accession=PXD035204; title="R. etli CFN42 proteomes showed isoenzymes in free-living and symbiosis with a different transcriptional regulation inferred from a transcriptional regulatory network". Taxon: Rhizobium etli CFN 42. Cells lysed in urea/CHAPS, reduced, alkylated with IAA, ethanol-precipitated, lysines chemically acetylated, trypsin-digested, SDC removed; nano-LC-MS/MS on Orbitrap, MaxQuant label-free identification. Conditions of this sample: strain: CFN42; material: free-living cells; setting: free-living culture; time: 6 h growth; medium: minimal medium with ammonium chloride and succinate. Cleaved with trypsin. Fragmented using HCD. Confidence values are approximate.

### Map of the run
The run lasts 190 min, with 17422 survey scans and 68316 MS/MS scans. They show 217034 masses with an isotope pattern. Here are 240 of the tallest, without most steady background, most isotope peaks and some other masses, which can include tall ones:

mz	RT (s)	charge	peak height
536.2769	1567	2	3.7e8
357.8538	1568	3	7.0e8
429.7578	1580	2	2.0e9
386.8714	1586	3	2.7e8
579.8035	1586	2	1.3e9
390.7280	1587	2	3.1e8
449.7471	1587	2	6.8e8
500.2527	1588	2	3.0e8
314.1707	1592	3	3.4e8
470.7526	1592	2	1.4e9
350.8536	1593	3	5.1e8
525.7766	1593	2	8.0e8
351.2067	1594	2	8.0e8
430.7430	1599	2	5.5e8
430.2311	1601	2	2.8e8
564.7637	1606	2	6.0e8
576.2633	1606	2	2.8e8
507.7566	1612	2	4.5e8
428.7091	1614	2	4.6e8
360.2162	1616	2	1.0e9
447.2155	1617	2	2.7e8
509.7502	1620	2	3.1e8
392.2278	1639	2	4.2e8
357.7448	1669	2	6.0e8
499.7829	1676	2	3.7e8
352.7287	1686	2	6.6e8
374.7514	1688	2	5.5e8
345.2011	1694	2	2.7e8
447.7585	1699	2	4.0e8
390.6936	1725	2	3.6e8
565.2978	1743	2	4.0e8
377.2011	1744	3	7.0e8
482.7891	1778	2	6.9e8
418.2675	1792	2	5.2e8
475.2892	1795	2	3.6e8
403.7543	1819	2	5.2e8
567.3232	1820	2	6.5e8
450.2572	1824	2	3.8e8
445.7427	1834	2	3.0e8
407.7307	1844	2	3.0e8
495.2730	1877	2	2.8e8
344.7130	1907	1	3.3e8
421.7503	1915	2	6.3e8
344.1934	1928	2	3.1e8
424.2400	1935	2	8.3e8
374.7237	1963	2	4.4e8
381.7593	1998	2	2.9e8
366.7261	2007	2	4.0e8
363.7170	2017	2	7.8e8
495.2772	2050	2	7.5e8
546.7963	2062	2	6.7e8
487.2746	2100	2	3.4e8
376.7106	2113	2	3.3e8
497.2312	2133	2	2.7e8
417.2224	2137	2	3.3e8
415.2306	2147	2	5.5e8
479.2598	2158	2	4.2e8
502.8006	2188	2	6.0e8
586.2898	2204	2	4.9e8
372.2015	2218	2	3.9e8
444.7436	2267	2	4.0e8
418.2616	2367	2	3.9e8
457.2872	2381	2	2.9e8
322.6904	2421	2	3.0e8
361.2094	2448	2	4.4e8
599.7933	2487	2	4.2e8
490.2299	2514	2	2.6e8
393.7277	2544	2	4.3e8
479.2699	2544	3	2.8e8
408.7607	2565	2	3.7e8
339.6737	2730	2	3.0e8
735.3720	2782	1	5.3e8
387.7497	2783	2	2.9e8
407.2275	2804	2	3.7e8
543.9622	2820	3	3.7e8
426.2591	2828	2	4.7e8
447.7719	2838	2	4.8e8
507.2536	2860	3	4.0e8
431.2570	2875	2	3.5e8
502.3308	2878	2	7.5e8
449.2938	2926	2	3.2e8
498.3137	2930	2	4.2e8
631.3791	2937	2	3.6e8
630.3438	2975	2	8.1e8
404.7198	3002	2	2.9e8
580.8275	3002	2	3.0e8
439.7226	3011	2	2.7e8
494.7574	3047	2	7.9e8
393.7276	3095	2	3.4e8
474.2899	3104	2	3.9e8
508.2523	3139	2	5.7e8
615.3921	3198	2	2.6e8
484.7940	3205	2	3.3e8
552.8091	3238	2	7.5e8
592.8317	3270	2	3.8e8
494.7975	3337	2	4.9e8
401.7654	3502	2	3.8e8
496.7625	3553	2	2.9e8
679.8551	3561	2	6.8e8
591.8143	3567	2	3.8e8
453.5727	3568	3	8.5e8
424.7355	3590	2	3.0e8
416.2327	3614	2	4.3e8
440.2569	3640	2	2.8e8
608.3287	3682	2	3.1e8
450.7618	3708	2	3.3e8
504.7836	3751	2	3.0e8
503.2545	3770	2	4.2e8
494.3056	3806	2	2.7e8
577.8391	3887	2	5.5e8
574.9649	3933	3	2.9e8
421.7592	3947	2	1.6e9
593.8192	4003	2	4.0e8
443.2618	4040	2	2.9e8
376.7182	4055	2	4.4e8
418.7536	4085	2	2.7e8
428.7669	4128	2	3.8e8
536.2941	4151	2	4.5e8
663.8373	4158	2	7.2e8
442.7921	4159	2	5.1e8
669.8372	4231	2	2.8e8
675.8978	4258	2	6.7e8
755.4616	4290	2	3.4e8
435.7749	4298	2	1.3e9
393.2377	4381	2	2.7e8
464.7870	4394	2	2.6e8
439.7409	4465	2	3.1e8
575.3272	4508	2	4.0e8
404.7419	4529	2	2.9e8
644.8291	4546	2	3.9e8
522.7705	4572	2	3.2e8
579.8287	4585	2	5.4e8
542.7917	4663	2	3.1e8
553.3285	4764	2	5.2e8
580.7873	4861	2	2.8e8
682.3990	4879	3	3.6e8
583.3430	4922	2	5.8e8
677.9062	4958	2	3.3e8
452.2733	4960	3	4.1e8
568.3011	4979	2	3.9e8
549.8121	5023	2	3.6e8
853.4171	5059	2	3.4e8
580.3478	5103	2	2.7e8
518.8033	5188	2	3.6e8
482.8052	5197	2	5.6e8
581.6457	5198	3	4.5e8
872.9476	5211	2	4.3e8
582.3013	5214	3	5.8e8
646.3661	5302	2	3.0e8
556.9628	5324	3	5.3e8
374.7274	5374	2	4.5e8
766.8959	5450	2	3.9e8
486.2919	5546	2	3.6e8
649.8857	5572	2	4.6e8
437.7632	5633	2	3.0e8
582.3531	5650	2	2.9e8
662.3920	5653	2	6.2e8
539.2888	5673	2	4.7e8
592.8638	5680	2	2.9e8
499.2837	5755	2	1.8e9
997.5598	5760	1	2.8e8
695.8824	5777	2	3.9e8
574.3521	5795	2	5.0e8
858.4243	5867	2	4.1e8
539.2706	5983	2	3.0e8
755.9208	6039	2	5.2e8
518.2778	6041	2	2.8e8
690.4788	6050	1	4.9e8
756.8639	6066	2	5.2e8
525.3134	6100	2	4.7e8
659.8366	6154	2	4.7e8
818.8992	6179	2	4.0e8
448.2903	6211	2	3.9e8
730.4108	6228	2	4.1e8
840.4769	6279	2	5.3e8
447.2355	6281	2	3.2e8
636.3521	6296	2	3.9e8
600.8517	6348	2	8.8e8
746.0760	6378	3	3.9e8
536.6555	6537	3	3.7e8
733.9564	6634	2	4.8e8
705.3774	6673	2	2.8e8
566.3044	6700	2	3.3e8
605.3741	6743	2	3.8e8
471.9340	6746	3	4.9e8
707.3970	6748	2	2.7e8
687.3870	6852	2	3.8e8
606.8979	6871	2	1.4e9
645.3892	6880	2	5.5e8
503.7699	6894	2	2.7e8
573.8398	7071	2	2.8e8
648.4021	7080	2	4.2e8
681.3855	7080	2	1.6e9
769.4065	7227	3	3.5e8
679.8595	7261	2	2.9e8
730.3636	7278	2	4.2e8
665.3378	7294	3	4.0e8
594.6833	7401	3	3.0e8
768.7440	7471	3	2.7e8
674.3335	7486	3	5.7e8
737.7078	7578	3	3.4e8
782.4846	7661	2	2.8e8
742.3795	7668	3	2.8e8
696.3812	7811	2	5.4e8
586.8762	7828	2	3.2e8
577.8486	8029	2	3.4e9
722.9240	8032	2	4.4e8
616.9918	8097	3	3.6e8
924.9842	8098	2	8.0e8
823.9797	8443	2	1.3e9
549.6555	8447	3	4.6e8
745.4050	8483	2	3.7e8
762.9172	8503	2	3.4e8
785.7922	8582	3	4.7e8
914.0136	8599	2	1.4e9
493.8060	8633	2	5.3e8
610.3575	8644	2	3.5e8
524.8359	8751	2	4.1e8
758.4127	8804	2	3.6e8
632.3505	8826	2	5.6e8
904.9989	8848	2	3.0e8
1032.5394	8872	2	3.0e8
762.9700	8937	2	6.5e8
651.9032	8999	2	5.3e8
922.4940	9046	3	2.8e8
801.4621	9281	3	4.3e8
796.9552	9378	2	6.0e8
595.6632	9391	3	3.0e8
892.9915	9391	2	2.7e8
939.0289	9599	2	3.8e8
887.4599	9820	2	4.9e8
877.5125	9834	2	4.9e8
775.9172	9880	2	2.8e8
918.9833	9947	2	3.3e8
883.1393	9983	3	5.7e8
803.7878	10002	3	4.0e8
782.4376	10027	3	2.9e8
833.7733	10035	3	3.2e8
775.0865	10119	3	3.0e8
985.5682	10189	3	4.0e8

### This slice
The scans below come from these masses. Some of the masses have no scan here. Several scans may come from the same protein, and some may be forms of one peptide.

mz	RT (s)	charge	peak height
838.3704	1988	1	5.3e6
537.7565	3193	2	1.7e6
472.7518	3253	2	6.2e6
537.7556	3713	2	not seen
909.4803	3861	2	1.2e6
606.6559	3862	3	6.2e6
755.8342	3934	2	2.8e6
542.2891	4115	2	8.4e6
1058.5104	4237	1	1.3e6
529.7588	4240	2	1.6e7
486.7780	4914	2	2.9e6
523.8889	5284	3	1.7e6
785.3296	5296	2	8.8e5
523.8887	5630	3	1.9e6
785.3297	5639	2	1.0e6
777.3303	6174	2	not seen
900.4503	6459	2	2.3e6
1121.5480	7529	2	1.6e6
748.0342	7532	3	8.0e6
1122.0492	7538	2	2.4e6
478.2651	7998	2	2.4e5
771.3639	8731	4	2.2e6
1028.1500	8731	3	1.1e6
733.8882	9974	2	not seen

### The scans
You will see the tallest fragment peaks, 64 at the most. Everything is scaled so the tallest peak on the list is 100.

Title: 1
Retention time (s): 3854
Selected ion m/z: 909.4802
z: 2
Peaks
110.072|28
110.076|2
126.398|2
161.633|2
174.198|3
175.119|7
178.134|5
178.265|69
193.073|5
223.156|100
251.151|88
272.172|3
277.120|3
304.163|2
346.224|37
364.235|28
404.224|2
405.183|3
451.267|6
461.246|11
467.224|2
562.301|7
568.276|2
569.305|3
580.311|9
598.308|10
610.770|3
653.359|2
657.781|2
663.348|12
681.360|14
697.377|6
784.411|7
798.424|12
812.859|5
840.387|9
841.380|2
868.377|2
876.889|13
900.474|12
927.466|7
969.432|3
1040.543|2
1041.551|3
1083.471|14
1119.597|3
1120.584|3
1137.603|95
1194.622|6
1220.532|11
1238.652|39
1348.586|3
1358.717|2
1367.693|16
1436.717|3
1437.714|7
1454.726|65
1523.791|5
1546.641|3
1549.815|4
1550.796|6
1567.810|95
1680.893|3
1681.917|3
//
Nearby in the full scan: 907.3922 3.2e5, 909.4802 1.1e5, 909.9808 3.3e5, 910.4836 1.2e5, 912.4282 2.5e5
Fragment matches: y1 +R 175.119 | y4 +GAT 404.224 | y5 +G 461.246 | y6 +H 598.308 | y7 +V 697.377 | y8 +T 798.424 | y9 +E 927.466 | y10 +I 1040.543 | y11 +P 1137.603 | y11 2+ 569.305 | y12 +T 1238.652 | y13 +E 1367.693 | y14 +S 1454.726 | y15 +I 1567.810 | y15 2+ 784.411 | y16 +I 1680.893 | b2 +HI 251.151 | b3 +I 364.235 | b4 +S 451.267 | b5 +E 580.311 | b6 +T 681.360 | y11-H2O 1119.597 | y11-NH3 1120.584 | y14-H2O 1436.717 | y15-NH3 1550.796 | b3-H2O 346.224 | b5-H2O 562.301 | b6-H2O 663.348 | a2 223.156 | a6 653.359 | p-H2O 2+ 900.474 | internal ETVH 467.224 | immonium H 110.072 | y10 M+1 1041.551
Shortlist:
- HIISETPIETVHGGATR: 99%
Protein: Bifunctional enzyme IspD/IspF (ispDF, Q2K8V5)

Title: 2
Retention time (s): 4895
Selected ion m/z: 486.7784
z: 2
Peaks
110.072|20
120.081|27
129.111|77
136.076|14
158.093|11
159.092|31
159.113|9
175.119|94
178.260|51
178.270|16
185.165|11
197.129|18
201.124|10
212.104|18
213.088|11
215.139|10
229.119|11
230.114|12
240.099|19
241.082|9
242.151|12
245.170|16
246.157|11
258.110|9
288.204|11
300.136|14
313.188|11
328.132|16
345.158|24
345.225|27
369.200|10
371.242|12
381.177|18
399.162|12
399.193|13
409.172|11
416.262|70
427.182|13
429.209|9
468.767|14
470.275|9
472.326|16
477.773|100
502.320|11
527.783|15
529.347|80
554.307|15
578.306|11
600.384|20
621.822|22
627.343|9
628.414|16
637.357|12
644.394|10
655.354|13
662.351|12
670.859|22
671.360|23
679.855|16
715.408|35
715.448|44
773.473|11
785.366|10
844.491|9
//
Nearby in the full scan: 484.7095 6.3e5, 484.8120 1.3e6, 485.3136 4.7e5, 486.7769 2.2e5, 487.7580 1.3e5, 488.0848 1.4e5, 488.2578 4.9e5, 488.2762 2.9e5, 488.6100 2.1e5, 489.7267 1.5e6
Fragment matches: y1 +R 175.119 | y2 +L 288.204 | y3 +G 345.225 | y4 +A 416.262 | y5 +L 529.347 | y6 +V 628.414 | y7 +S 715.448 | y8 +E 844.491 | b2 +QE 258.110 | y1-NH3 158.093 | b2-H2O 240.099 | b2-NH3 241.082 | b4-NH3 427.182 | a2 230.114 | p-H2O 2+ 477.773 | internal LAG 242.151
Shortlist:
- QESVLAGLR: 99%
Protein: Bifunctional enzyme IspD/IspF (ispDF, Q2K8V5)

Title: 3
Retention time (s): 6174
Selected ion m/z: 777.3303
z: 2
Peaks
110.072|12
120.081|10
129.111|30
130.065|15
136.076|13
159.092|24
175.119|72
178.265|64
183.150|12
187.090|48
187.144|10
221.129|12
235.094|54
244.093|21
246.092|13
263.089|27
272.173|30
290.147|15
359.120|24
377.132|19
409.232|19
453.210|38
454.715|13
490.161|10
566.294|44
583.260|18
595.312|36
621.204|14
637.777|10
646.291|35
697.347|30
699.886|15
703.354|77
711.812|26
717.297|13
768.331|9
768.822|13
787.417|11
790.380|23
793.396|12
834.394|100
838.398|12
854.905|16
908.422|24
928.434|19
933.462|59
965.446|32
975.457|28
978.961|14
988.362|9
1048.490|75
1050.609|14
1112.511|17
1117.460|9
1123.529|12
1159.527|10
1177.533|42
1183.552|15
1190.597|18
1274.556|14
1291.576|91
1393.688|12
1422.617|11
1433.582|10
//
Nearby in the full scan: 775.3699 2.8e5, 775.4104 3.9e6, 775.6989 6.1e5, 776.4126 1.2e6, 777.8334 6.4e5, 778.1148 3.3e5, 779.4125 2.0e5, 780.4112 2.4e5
Fragment matches: y1 +R 175.119 | y2 +D 290.147 | y3 +Y 453.210 | y4 +L 566.294 | y5 +H 703.354 | y6 +M 834.394 | y7 +V 933.462 | y8 +D 1048.490 | y9 +E 1177.533 | y10 +N 1291.576 | y10 2+ 646.291 | y11 +M 1422.617 | y11 2+ 711.812 | b2 +MM 263.089 | b3 +N 377.132 | b5 +ED 621.204 | b8 +VMH 988.362 | y9-H2O 1159.527 | y10-NH3 1274.556 | y10-NH3 2+ 637.777 | b3-H2O 359.120 | a2 235.094 | p-H2O 2+ 768.331 | p-NH3 2+ 768.822 | internal NE 244.093 | internal MN 246.092 | internal MNED 490.161 | immonium H 110.072 | immonium Y 136.076
Shortlist:
- MMNEDVMHLYDR: 99%
Protein: Hypothetical conserved protein (RHE_CH00813, Q2KC12)

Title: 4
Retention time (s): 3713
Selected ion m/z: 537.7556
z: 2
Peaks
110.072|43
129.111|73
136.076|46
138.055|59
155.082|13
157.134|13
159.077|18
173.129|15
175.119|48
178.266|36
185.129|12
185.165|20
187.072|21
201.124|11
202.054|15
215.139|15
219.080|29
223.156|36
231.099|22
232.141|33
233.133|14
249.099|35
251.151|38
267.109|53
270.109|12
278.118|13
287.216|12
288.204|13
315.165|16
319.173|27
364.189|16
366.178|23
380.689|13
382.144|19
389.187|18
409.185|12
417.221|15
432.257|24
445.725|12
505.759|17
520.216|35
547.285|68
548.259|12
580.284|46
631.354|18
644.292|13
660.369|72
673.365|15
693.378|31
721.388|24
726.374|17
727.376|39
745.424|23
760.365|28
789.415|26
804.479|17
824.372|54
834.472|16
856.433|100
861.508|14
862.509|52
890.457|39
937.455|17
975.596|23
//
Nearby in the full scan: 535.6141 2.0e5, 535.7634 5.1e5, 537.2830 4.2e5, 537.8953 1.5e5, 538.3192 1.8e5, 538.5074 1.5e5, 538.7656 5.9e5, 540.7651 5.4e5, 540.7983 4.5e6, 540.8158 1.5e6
Fragment matches: y1 +R 175.119 | y2 +G 232.141 | y4 +QG 417.221 | y5 +Y 580.284 | y7 +YL 856.433 | b2 +AM(ox) 219.080 | b3 +Y 382.144 | b2-CH4SO 155.082 | p-CH4SO 2+ 505.759 | immonium Y 136.076
Shortlist:
- AM(ox)YLYQGGR: 99%
Protein: Hypothetical conserved protein (RHE_CH00813, Q2KC12)

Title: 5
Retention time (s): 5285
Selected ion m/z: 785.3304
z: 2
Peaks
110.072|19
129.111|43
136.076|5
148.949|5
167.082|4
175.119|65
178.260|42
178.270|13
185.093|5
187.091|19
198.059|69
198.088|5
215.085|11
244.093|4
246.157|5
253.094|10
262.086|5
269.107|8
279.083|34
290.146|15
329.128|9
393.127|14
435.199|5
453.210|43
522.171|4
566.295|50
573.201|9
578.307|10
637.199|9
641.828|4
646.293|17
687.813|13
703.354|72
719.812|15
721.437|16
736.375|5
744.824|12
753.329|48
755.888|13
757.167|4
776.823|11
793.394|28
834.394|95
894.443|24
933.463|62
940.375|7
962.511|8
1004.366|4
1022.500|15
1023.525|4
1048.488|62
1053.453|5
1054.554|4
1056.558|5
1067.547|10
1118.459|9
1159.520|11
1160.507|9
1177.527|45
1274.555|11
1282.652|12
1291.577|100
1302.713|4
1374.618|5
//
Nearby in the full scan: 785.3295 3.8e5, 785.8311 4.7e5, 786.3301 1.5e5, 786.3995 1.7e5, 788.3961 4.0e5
Relative to scan 3, the neutral mass is about 16.00 Da heavier. Shared peaks include scan 3's y4, y5, y6, y7, y8, y9, y10 and y10 2+. Shifted by that mass, divided by the ion's charge: scan 3's b2 to 279.083, b3 to 393.127, b5 to 637.199, b8 to 1004.366, y11 2+ to 719.812.
Fragment matches: y1 +R 175.119 | y2 +D 290.146 | y3 +Y 453.210 | y4 +L 566.295 | y5 +H 703.354 | y6 +M 834.394 | y7 +V 933.463 | y8 +D 1048.488 | y9 +E 1177.527 | y10 +N 1291.577 | y10 2+ 646.293 | y11 2+ +M(ox) 719.812 | b2 +MM(ox) 279.083 | b3 +N 393.127 | b4 +E 522.171 | b5 +D 637.199 | b8 +VMH 1004.366 | y3-H2O 435.199 | y9-H2O 1159.520 | y9-NH3 1160.507 | y10-NH3 1274.555 | y11-CH4SO 1374.618 | y11-CH4SO 2+ 687.813 | b2-CH4SO 215.085 | b3-CH4SO 329.128 | b5-CH4SO 573.201 | b9-CH4SO 1053.453 | p-CH4SO 2+ 753.329 | p-NH3 2+ 776.823 | internal NE 244.093 | internal M(ox)N 262.086 | internal MH 269.107 | immonium H 110.072 | immonium Y 136.076
Shortlist:
- MM(ox)NEDVMHLYDR: 90%
- M(ox)MNEDVMHLYDR: 5%
Protein: Hypothetical conserved protein (RHE_CH00813, Q2KC12)

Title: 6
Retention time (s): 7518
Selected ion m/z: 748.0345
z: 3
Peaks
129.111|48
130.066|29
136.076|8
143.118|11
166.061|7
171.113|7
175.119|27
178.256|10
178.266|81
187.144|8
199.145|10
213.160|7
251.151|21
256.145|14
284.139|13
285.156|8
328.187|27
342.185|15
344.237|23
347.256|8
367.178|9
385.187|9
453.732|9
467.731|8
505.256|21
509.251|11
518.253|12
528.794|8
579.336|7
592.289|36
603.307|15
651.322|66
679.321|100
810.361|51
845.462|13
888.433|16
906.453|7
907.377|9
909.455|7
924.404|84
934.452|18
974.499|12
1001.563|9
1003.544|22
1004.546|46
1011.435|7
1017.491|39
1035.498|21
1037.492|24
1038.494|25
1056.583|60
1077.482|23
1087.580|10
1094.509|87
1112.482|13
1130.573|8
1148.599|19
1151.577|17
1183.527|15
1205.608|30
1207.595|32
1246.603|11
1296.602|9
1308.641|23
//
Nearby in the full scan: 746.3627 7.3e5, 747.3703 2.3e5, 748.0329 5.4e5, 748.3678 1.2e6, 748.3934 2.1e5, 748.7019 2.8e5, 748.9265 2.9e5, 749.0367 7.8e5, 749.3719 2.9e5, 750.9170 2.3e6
Fragment matches: y1 +R 175.119 | y4 +GC(cam)I 505.256 | y5 +S 592.289 | y6 +S 679.321 | y7 +M 810.361 | y8 +N 924.404 | y9 +L 1037.492 | y10 +G 1094.509 | y11 +I 1207.595 | y12 +T 1308.641 | b2 +IH 251.151 | b6 651.322 | b8 +PW 934.452 | b8 2+ 467.731 | b9 +T 1035.498 | b9 2+ 518.253 | b11 +IG 1205.608 | b11 2+ 603.307 | y8-NH3 907.377 | y10-NH3 1077.482 | b9-H2O 1017.491 | b9-H2O 2+ 509.251 | b10-H2O 1130.573 | internal IG-CO 143.118 | internal IG 171.113 | internal PW-CO 256.145 | internal PW 284.139 | internal GLN 285.156 | internal PWT-H2O 367.178 | internal PWT 385.187 | y9 M+1 1038.494
Shortlist:
- IHGTNQPWTIGLNMSSGC(cam)IR: 99%
Protein: Hypothetical conserved protein (RHE_CH00813, Q2KC12)

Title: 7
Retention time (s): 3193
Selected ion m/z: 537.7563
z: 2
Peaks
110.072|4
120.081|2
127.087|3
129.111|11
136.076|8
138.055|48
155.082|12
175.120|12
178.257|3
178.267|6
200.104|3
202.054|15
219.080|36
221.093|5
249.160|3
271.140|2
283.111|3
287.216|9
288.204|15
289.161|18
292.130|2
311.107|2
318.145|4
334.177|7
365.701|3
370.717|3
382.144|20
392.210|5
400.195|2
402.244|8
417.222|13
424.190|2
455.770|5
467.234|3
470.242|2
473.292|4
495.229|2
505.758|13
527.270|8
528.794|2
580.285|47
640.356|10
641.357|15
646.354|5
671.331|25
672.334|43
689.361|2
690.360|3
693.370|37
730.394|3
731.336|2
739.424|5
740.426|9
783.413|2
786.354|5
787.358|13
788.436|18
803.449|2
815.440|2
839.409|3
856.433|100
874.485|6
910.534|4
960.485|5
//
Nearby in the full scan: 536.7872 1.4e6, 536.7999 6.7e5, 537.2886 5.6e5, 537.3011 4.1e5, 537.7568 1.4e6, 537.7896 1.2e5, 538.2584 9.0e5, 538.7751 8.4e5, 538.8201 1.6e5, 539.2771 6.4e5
Same precursor as scan 4, but 9 min earlier. The peaks in common include scan 4's b2, b3, y1, y4, y5 and y7.
Fragment matches: y1 +R 175.120 | y3 +GG 289.161 | y4 +Q 417.222 | y5 +Y 580.285 | y6 +L 693.370 | y7 +Y 856.433 | b2 +AM(ox) 219.080 | b3 +Y 382.144 | b4 +L 495.229 | b6 +YQ 786.354 | y4-NH3 400.195 | y7-NH3 839.409 | b2-CH4SO 155.082 | b3-CH4SO 318.145 | a4 467.234 | p-CH4SO 2+ 505.758 | internal M(ox)Y-CO 283.111 | internal YQ 292.130 | internal M(ox)Y 311.107 | internal M(ox)YL 424.190 | immonium Y 136.076
Shortlist:
- AM(ox)YLYQGGR: 99%
Protein: Hypothetical conserved protein (RHE_CH00813, Q2KC12)

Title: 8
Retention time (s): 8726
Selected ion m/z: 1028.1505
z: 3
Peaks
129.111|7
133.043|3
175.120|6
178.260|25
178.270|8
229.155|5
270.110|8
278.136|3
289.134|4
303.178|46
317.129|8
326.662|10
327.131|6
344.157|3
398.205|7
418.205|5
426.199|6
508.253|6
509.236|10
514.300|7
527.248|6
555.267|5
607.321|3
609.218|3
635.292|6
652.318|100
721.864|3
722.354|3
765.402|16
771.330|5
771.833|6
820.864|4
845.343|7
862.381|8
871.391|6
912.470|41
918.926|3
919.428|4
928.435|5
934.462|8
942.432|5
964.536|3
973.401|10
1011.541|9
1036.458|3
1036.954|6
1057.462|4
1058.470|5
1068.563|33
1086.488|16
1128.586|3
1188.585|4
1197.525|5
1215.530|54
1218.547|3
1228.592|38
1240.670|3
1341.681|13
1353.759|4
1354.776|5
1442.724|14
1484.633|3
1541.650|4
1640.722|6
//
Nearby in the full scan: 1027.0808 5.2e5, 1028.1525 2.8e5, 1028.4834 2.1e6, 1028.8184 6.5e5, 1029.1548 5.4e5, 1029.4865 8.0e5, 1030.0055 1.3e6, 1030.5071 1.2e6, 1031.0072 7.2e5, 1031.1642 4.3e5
Fragment matches: y1 +R 175.120 | y2 +Q 303.178 | y3 +D 418.205 | y4 +H 555.267 | y4 2+ 278.136 | y5 +P 652.318 | y5 2+ 326.662 | y6 +I 765.402 | y7 +F 912.470 | y8 +V 1011.541 | y9 +G 1068.563 | y10 +C(cam) 1228.592 | y11 +L 1341.681 | y12 +T 1442.724 | y12 2+ 721.864 | y17 2+ 934.462 | b6 609.218 | b8 +VH 845.343 | b9 +Q 973.401 | b10 +L 1086.488 | b11 +E 1215.530 | b14 +PGD 1484.633 | b15 +G 1541.650 | b15 2+ 771.330 | b16 +V 1640.722 | b16 2+ 820.864 | b17 2+ +T 871.391 | b20 2+ +LC(cam)G 1036.458 | y5-NH3 635.292 | b11-H2O 1197.525 | b17-H2O 2+ 862.381 | b18-H2O 2+ 918.926 | internal PGD 270.110 | internal C(cam)GV 317.129 | internal PGDG 327.131 | internal PGDGV 426.199 | internal HQLE 508.253 | internal PGDGVT 527.248 | immonium C(cam) 133.043 | b15 2+ M+1 771.833 | b18-H2O 2+ M+1 919.428 | b20 2+ M+1 1036.954
Shortlist:
- TGN(deam)GYDVHQLEPGDGVTLC(cam)GVFIPHDQR: 90%
Protein: Bifunctional enzyme IspD/IspF (ispDF, Q2K8V5)

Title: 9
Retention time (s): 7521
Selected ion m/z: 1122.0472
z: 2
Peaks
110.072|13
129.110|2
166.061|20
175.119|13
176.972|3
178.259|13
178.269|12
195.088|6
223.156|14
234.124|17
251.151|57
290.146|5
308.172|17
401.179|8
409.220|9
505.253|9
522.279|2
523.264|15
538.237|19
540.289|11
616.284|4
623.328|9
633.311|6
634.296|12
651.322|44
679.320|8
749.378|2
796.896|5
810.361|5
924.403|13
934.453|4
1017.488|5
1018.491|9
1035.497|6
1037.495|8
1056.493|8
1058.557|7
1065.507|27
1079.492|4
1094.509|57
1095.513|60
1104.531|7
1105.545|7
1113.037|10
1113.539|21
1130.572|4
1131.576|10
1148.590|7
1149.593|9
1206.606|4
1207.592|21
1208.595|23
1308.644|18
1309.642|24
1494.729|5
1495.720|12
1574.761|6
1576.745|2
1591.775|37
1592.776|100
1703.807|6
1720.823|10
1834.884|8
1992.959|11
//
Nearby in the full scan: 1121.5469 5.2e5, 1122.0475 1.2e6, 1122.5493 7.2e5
Fragment matches: y1 +R 175.119 | y4 +GC(cam)I 505.253 | y6 +SS 679.320 | y7 +M 810.361 | y8 +N 924.403 | y9 +L 1037.495 | y10 +G 1094.509 | y11 +I 1207.592 | y12 +T 1308.644 | y13 +W 1494.729 | y14 +P 1591.775 | b2 +IH 251.151 | b3 +G 308.172 | b4 +T 409.220 | b5 +N 523.264 | b6 +Q 651.322 | b8 +PW 934.453 | b9 +T 1035.497 | b10 +I 1148.590 | y14-NH3 1574.761 | y19-NH3 2+ 1056.493 | b6-H2O 633.311 | b6-NH3 634.296 | b9-H2O 1017.488 | b10-H2O 1130.572 | b16-NH3 1720.823 | a2 223.156 | a6 623.328 | p-NH3 2+ 1113.037 | internal HG 195.088 | internal GTNQ 401.179 | immonium H 110.072 | b9-H2O M+1 1018.491 | y10 M+1 1095.513 | p-NH3 2+ M+1 1113.539 | b10-H2O M+1 1131.576 | b10 M+1 1149.593 | y11 M+1 1208.595 | y12 M+1 1309.642 | y13 M+1 1495.720 | y14 M+1 1592.776
Shortlist:
- IHGTNQPWTIGLNMSSGC(cam)IR at M+1: 99%
Protein: Hypothetical conserved protein (RHE_CH00813, Q2KC12)

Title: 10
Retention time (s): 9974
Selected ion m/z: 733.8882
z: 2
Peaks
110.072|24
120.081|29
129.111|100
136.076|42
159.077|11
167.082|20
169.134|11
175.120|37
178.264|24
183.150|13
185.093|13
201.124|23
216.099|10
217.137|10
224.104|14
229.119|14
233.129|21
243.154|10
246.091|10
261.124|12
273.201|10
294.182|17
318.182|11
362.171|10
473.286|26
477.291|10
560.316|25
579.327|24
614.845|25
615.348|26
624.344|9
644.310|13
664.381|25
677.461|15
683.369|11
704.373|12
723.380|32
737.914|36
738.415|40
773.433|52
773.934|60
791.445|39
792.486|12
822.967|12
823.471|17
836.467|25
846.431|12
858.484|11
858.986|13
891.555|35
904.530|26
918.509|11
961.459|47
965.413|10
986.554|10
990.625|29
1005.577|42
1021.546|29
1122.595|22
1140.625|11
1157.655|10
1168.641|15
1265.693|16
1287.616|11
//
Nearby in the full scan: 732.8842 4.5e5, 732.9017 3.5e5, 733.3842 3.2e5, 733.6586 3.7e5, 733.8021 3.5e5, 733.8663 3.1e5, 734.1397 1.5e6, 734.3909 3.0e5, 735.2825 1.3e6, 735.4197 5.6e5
Fragment matches: -
Shortlist: none found

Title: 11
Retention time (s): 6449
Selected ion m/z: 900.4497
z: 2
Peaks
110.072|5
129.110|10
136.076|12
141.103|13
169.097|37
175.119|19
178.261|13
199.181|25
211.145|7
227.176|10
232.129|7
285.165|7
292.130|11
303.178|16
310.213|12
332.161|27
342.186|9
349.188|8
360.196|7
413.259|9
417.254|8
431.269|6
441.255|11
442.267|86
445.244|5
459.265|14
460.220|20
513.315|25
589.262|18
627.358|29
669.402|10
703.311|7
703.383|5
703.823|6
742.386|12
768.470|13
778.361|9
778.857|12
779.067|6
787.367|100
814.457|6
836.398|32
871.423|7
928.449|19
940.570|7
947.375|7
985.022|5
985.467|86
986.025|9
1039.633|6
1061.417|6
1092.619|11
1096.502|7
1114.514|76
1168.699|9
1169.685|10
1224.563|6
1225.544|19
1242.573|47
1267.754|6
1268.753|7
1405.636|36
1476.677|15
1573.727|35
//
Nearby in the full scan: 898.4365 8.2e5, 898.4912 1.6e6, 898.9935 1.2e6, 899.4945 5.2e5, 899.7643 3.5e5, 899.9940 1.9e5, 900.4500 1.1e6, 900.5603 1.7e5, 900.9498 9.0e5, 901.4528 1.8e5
Fragment matches: y1 +R 175.119 | y3 +GA 303.178 | y5 +PL 513.315 | y6 +N 627.358 | y7 +D 742.386 | y8 +E 871.423 | y9 +G 928.449 | y10 +G 985.467 | y11 +E 1114.514 | y12 +Q 1242.573 | y13 +Y 1405.636 | y14 +A 1476.677 | y15 +P 1573.727 | y15 2+ 787.367 | b2 +II 227.176 | y3-H2O 285.165 | y11-H2O 1096.502 | y12-H2O 1224.563 | y12-NH3 1225.544 | y15-H2O 2+ 778.361 | y15-NH3 2+ 778.857 | a2 199.181 | internal PA-CO 141.103 | internal PA 169.097 | internal IP 211.145 | internal YQ 292.130 | internal PAY 332.161 | internal IPAY 445.244 | internal PAYQ 460.220 | internal PAYQE 589.262 | immonium Y 136.076
Shortlist:
- IIPAYQEGGEDNPLGAR: 99%
Protein: Hypothetical conserved protein (RHE_CH00813, Q2KC12)

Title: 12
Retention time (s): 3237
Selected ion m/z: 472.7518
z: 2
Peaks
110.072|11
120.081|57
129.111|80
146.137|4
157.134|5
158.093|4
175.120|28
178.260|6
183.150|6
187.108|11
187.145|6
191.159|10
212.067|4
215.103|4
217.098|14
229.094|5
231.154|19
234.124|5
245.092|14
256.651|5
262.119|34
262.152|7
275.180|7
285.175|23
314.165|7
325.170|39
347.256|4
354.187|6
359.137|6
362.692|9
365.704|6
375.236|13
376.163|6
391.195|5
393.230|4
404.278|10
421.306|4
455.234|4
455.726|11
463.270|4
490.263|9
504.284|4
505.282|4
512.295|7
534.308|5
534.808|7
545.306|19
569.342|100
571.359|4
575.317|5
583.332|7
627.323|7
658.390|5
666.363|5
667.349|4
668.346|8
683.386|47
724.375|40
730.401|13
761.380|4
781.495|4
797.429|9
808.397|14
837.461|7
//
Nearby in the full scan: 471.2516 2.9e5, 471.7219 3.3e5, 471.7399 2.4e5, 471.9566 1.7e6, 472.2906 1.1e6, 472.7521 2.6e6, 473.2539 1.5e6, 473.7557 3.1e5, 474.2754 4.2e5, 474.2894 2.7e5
Fragment matches: y1 +R 175.120 | y2 +S 262.152 | y3 +L 375.236 | y5 +PP 569.342 | y5 2+ 285.175 | y6 +N 683.386 | y7 +N 797.429 | b2 +FN 262.119 | b3 +N 376.163 | y1-NH3 158.093 | y6-NH3 666.363 | b2-NH3 245.092 | b3-NH3 359.137 | a2 234.124 | internal NN 229.094 | immonium F 120.081
Shortlist:
- FNNPPLSR: 99%
Protein: Probable glycosyl hydrolase, lysozyme protein (RHE_CH01426, Q2KAA7)

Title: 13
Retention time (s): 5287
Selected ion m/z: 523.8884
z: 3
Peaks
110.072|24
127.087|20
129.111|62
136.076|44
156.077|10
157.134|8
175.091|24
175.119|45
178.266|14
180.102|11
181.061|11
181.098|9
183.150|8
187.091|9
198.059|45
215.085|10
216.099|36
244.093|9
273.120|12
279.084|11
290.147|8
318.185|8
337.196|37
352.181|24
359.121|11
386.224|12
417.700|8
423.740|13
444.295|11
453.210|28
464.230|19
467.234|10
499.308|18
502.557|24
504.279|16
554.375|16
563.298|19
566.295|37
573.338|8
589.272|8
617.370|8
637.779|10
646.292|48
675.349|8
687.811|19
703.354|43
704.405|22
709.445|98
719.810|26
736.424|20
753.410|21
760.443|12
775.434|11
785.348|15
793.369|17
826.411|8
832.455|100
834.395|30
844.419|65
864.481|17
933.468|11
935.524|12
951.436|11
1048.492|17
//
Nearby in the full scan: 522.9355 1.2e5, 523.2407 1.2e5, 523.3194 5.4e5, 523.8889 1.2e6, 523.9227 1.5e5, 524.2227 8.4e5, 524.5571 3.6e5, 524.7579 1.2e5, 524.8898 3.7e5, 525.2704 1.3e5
Same neutral mass as scan 5, in a different charge state and at about the same time. The peaks in common include that scan's y3, y4, y5, y6, y7, y8, y10 2+ and y11 2+.
Fragment matches: y1 +R 175.119 | y2 +D 290.147 | y3 +Y 453.210 | y4 +L 566.295 | y5 +H 703.354 | y5 2+ 352.181 | y6 +M 834.395 | y6 2+ 417.700 | y7 +V 933.468 | y7 2+ 467.234 | y8 +D 1048.492 | y9 2+ +E 589.272 | y10 2+ +N 646.292 | y11 2+ +M(ox) 719.810 | b2 +MM(ox) 279.084 | y2-NH3 273.120 | y10-NH3 2+ 637.779 | y11-CH4SO 2+ 687.811 | b2-CH4SO 215.085 | p-CH4SO 3+ 502.557 | internal NED 359.121 | immonium H 110.072 | immonium Y 136.076
Shortlist:
- MM(ox)NEDVMHLYDR: 90%
- M(ox)MNEDVMHLYDR: 5%
Protein: Hypothetical conserved protein (RHE_CH00813, Q2KC12)

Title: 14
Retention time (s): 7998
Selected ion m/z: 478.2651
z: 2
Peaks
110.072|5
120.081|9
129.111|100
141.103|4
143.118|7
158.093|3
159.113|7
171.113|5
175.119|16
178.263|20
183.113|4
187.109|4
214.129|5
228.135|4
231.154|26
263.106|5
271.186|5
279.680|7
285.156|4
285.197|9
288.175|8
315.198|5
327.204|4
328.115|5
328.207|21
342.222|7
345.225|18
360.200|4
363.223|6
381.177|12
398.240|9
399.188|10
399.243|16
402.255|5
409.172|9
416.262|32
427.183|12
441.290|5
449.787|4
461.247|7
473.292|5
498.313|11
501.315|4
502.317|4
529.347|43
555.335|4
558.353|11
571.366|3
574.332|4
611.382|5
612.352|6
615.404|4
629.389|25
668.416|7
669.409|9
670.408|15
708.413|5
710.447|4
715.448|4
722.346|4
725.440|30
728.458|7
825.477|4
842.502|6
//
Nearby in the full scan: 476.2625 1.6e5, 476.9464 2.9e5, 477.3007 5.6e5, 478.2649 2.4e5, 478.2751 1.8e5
Against scan 2, this peptide measures about 17.03 Da lighter. Shared peaks include scan 2's y1, y3, y4, y5 and y7.
Fragment matches: y1 +R 175.119 | y3 +GL 345.225 | y4 +A 416.262 | y5 +L 529.347 | y7 +SV 715.448 | b3 +(pyro)-QES 328.115 | b4 +V 427.183 | y1-NH3 158.093 | b4-H2O 409.172 | a4 399.188
Shortlist:
- (pyro)-QESVLAGLR: 99%
Protein: Bifunctional enzyme IspD/IspF (ispDF, Q2K8V5)

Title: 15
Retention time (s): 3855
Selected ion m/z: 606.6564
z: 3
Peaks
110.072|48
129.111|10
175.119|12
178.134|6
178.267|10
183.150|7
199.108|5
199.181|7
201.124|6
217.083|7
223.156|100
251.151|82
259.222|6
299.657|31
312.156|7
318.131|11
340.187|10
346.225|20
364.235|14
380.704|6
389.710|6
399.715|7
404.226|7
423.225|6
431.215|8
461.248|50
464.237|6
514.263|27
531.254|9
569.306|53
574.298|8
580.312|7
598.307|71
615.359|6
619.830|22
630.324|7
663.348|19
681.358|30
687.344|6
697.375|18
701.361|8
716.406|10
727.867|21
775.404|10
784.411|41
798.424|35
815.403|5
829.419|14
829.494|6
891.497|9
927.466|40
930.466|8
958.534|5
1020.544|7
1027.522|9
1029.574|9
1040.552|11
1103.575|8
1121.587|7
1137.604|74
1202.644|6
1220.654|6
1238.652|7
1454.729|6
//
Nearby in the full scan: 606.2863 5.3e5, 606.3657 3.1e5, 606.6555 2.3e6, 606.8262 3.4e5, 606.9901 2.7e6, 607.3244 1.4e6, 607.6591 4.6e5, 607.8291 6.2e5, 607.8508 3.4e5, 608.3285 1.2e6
The same neutral mass as scan 1, at another charge and at about the same time. The peaks in common include that scan's y8, y9, y10, y11, y11 2+, y12, y14 and y15 2+.
Fragment matches: y1 +R 175.119 | y4 +GAT 404.226 | y5 +G 461.248 | y6 +H 598.307 | y6 2+ 299.657 | y7 +V 697.375 | y8 +T 798.424 | y8 2+ 399.715 | y9 +E 927.466 | y9 2+ 464.237 | y10 +I 1040.552 | y11 +P 1137.604 | y11 2+ 569.306 | y12 +T 1238.652 | y12 2+ 619.830 | y14 +SE 1454.729 | y14 2+ 727.867 | y15 2+ +I 784.411 | b2 +HI 251.151 | b3 +I 364.235 | b5 +SE 580.312 | b6 +T 681.358 | b7 2+ +P 389.710 | b8 +I 891.497 | b9 +E 1020.544 | b10 +T 1121.587 | b11 +V 1220.654 | y7-H2O 2+ 340.187 | y15-H2O 2+ 775.404 | b3-H2O 346.225 | b6-H2O 663.348 | b7-H2O 2+ 380.704 | b10-H2O 1103.575 | b11-H2O 1202.644 | a2 223.156 | internal TP 199.108 | internal IS 201.124 | internal SE 217.083 | internal SET 318.131 | internal ISET 431.215 | immonium H 110.072
Shortlist:
- HIISETPIETVHGGATR: 99%
Protein: Bifunctional enzyme IspD/IspF (ispDF, Q2K8V5)

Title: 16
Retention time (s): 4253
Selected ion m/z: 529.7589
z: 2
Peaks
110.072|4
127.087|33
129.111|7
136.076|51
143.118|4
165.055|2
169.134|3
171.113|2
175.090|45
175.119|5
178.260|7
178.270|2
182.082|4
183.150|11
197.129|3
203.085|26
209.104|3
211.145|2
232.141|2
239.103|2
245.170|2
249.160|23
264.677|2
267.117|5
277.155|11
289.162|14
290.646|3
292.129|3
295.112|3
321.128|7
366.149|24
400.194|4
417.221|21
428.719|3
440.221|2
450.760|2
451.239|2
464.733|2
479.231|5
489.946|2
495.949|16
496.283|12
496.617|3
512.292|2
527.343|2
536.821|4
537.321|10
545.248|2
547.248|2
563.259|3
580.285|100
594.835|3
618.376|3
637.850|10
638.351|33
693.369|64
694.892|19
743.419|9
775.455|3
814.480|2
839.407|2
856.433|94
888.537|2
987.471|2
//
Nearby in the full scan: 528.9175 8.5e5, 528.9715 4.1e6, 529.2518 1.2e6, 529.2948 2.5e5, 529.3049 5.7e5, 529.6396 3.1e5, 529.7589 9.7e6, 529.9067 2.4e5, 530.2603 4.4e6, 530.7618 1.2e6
Relative to scan 4, this peptide measures about 15.99 Da lighter. Shared peaks include scan 4's y1, y2, y4, y5 and y7. Moved by the same mass: scan 4's b2 to 203.085, b3 to 366.149.
Fragment matches: y1 +R 175.119 | y2 +G 232.141 | y3 +G 289.162 | y4 +Q 417.221 | y5 +Y 580.285 | y5 2+ 290.646 | y6 +L 693.369 | y7 +Y 856.433 | y7 2+ 428.719 | y8 +M 987.471 | b2 +AM 203.085 | b3 +Y 366.149 | b4 +L 479.231 | y4-NH3 400.194 | y5-NH3 563.259 | y7-NH3 839.407 | a2 175.090 | a4 451.239 | internal YL-CO 249.160 | internal MY-CO 267.117 | internal YL 277.155 | internal YQ 292.129 | internal MY 295.112 | internal YLY 440.221 | immonium Y 136.076
Shortlist:
- AMYLYQGGR: 99%
Protein: Hypothetical conserved protein (RHE_CH00813, Q2KC12)

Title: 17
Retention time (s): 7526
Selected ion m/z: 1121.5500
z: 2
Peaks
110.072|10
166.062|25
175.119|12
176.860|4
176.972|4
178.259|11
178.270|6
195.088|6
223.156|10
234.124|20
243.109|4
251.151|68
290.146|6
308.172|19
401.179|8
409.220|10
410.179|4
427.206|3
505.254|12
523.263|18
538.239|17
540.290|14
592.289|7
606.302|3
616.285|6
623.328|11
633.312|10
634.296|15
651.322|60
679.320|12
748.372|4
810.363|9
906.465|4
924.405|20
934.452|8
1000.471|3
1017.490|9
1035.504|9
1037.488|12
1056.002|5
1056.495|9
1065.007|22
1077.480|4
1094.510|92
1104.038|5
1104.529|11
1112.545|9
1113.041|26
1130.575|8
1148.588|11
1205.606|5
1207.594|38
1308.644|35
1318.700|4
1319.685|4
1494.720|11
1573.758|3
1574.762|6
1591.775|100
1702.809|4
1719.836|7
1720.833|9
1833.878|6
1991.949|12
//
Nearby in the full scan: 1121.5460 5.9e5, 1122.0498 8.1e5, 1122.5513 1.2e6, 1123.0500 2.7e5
The same neutral mass as scan 6, in a different charge state and at about the same time. Recurring here: that scan's y5, y6, y7, y8, y9, y10, y11 and y12.
Fragment matches: y1 +R 175.119 | y4 +GC(cam)I 505.254 | y5 +S 592.289 | y6 +S 679.320 | y7 +M 810.363 | y8 +N 924.405 | y9 +L 1037.488 | y10 +G 1094.510 | y11 +I 1207.594 | y12 +T 1308.644 | y13 +W 1494.720 | y14 +P 1591.775 | y15 +Q 1719.836 | y16 +N 1833.878 | y18 +GT 1991.949 | y19 2+ +H 1065.007 | b2 +IH 251.151 | b3 +G 308.172 | b4 +T 409.220 | b5 +N 523.263 | b6 +Q 651.322 | b7 +P 748.372 | b8 +W 934.452 | b9 +T 1035.504 | b10 +I 1148.588 | b11 +G 1205.606 | b12 +L 1318.700 | y10-NH3 1077.480 | y14-H2O 1573.758 | y14-NH3 1574.762 | y15-NH3 1702.809 | y19-H2O 2+ 1056.002 | y19-NH3 2+ 1056.495 | b6-H2O 633.312 | b6-NH3 634.296 | b9-H2O 1017.490 | b10-H2O 1130.575 | a2 223.156 | a6 623.328 | a8 906.465 | p-H2O 2+ 1112.545 | p-NH3 2+ 1113.041 | internal HG 195.088 | internal NQ 243.109 | internal GTNQ 401.179 | internal HGTN 410.179 | immonium H 110.072 | y15 M+1 1720.833
Shortlist:
- IHGTNQPWTIGLNMSSGC(cam)IR: 99%
Protein: Hypothetical conserved protein (RHE_CH00813, Q2KC12)

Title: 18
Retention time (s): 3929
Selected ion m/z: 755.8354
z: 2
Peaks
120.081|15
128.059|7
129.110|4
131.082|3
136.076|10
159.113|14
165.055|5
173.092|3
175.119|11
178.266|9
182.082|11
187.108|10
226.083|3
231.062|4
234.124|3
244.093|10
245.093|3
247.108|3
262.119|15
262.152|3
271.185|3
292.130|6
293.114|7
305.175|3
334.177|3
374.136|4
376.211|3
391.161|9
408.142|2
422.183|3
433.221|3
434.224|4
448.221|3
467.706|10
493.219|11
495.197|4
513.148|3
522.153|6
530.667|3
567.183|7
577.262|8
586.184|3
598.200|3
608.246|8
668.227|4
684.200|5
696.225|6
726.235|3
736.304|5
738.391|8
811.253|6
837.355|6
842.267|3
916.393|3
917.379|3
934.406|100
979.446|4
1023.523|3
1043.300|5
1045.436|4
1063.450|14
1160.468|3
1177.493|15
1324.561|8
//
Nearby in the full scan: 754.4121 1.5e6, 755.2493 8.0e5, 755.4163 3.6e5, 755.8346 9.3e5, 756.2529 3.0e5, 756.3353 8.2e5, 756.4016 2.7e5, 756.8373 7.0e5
Fragment matches: y1 +R 175.119 | y2 +S 262.152 | y3 +C(cam) 422.183 | y4 +A 493.219 | y5 +D 608.246 | y6 +Q 736.304 | y7 +T 837.355 | y8 +P 934.406 | y8 2+ 467.706 | y9 +E 1063.450 | y10 +N 1177.493 | y11 +F 1324.561 | b2 +SV 187.108 | b3 +F 334.177 | b4 +N 448.221 | b5 +E 577.262 | y8-H2O 916.393 | y8-NH3 917.379 | y9-H2O 1045.436 | y10-NH3 1160.468 | a2 159.113 | internal NE-H2O 226.083 | internal FN-CO 234.124 | internal NE 244.093 | internal FN 262.119 | internal FNE 391.161 | immonium F 120.081
Shortlist:
- SVFNEPTQDAC(cam)SR: 99%
Protein: Probable glycosyl hydrolase, lysozyme protein (RHE_CH01426, Q2KAA7)

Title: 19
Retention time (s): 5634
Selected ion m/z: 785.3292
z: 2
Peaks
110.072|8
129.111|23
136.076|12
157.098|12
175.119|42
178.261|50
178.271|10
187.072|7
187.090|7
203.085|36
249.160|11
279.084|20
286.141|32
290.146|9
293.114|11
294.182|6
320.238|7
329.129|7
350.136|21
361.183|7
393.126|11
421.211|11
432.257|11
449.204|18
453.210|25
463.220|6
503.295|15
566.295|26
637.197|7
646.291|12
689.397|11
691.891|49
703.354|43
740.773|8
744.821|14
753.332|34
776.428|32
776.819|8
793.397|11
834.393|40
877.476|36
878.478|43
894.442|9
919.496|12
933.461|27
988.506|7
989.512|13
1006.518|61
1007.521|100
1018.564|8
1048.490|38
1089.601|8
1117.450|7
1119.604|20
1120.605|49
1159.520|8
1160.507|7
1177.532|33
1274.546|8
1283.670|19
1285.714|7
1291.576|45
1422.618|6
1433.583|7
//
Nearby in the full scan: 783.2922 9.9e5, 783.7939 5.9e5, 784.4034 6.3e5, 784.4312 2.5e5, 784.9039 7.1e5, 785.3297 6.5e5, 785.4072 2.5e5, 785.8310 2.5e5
The same neutral mass as scan 13, in a different charge state, but 6 min later. A modification may sit on another residue here, which would move the fragments between the two sites. Shared peaks include that scan's y2, y3, y4, y5, y6, y7, y8 and y10 2+.
Fragment matches: y1 +R 175.119 | y2 +D 290.146 | y3 +Y 453.210 | y4 +L 566.295 | y5 +H 703.354 | y6 +M 834.393 | y7 +V 933.461 | y8 +D 1048.490 | y9 +E 1177.532 | y10 +N 1291.576 | y10 2+ 646.291 | y11 +M 1422.618 | b2 +M(ox)M 279.084 | b3 +N 393.126 | b5 +ED 637.197 | b9 1117.450 | y9-H2O 1159.520 | y9-NH3 1160.507 | y10-NH3 1274.546 | b3-CH4SO 329.129 | p-CH4SO 2+ 753.332 | p-NH3 2+ 776.819 | immonium H 110.072 | immonium Y 136.076
Shortlist:
- M(ox)MNEDVMHLYDR: 75%
- MM(ox)NEDVMHLYDR: 20%
Protein: Hypothetical conserved protein (RHE_CH00813, Q2KC12)
Apparently also in the isolation window: VGEYIETSSVAGTVR/2 at m/z 784.40, with b2 157.098 | b3 286.141 | y4 432.257 | b4 449.204 | y5 503.295 | y7 689.397 | y8 776.428 | y9 877.476 | y10 1006.518 | y11 1119.604

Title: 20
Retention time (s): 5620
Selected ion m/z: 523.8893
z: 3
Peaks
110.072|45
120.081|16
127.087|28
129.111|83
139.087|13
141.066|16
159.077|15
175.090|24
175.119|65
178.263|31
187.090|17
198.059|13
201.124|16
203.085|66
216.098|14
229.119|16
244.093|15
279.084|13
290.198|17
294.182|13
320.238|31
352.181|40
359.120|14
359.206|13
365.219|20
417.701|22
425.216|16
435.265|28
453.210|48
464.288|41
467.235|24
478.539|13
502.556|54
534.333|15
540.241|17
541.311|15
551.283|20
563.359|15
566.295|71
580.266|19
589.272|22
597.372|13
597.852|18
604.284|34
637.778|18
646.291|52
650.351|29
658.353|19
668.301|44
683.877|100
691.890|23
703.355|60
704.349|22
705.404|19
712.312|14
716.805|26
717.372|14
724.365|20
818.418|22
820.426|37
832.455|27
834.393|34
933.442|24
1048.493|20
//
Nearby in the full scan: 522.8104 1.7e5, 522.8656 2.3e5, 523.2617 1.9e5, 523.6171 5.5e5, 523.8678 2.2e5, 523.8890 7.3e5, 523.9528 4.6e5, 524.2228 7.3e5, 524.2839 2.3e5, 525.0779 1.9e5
The same neutral mass as scan 5, at another charge, but 6 min later. A modification may sit on another residue here, which would move the fragments between the two sites. Recurring here: scan 5's b2, y1, y3, y4, y5, y6, y8 and y10 2+.
Fragment matches: y1 +R 175.119 | y3 +YD 453.210 | y4 +L 566.295 | y5 +H 703.355 | y5 2+ 352.181 | y6 +M 834.393 | y6 2+ 417.701 | y7 2+ +V 467.235 | y8 +D 1048.493 | y9 2+ +E 589.272 | y10 2+ +N 646.291 | b2 +M(ox)M 279.084 | y9-H2O 2+ 580.266 | y10-NH3 2+ 637.778 | p-CH4SO 3+ 502.556 | internal NED 359.120 | immonium H 110.072
Shortlist:
- M(ox)MNEDVMHLYDR: 50%
- MM(ox)NEDVMHLYDR: 45%
Protein: Hypothetical conserved protein (RHE_CH00813, Q2KC12)

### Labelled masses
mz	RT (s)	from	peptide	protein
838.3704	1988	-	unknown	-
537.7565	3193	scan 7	AM(ox)YLYQGGR	Hypothetical conserved protein (Q2KC12)
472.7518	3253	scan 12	FNNPPLSR	Probable glycosyl hydrolase, lysozyme protein (Q2KAA7)
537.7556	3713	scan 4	AM(ox)YLYQGGR	Hypothetical conserved protein (Q2KC12)
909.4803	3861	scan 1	HIISETPIETVHGGATR	ispDF
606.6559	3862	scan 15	HIISETPIETVHGGATR	ispDF
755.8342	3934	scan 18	SVFNEPTQDAC(cam)SR	Probable glycosyl hydrolase, lysozyme protein (Q2KAA7)
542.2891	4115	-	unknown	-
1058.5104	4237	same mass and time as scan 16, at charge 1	AMYLYQGGR	Hypothetical conserved protein (Q2KC12)
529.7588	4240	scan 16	AMYLYQGGR	Hypothetical conserved protein (Q2KC12)
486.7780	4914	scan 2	QESVLAGLR	ispDF
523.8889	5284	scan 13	MM(ox)NEDVMHLYDR (site uncertain)	Hypothetical conserved protein (Q2KC12)
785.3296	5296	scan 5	MM(ox)NEDVMHLYDR (site uncertain)	Hypothetical conserved protein (Q2KC12)
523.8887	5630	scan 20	M(ox)MNEDVMHLYDR (site uncertain)	Hypothetical conserved protein (Q2KC12)
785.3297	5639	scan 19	M(ox)MNEDVMHLYDR (site uncertain)	Hypothetical conserved protein (Q2KC12)
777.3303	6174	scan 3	MMNEDVMHLYDR	Hypothetical conserved protein (Q2KC12)
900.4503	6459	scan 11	IIPAYQEGGEDNPLGAR	Hypothetical conserved protein (Q2KC12)
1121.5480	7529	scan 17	IHGTNQPWTIGLNMSSGC(cam)IR	Hypothetical conserved protein (Q2KC12)
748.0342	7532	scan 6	IHGTNQPWTIGLNMSSGC(cam)IR	Hypothetical conserved protein (Q2KC12)
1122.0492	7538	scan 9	IHGTNQPWTIGLNMSSGC(cam)IR at M+1	Hypothetical conserved protein (Q2KC12)
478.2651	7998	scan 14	(pyro)-QESVLAGLR	ispDF
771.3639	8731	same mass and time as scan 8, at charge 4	TGN(deam)GYDVHQLEPGDGVTLC(cam)GVFIPHDQR	ispDF
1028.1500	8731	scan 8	TGN(deam)GYDVHQLEPGDGVTLC(cam)GVFIPHDQR	ispDF
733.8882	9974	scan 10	unknown	-

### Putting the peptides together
- Scans 1, 2, 8, 14 and 15: 3 peptides of Bifunctional enzyme IspD/IspF (ispDF, Q2K8V5). These scans cover residues 78-103 and 248-275 of its 406 residues.
- Scans 3, 4, 5, 6, 7, 9, 11, 13, 16, 17, 19 and 20: 4 peptides of Hypothetical conserved protein (RHE_CH00813, Q2KC12). These scans cover residues 133-158 and 164-195 of its 230 residues.
- Scans 12 and 18: 2 peptides of Probable glycosyl hydrolase, lysozyme protein (RHE_CH01426, Q2KAA7). These scans cover residues 32-39 and 196-208 of its 249 residues.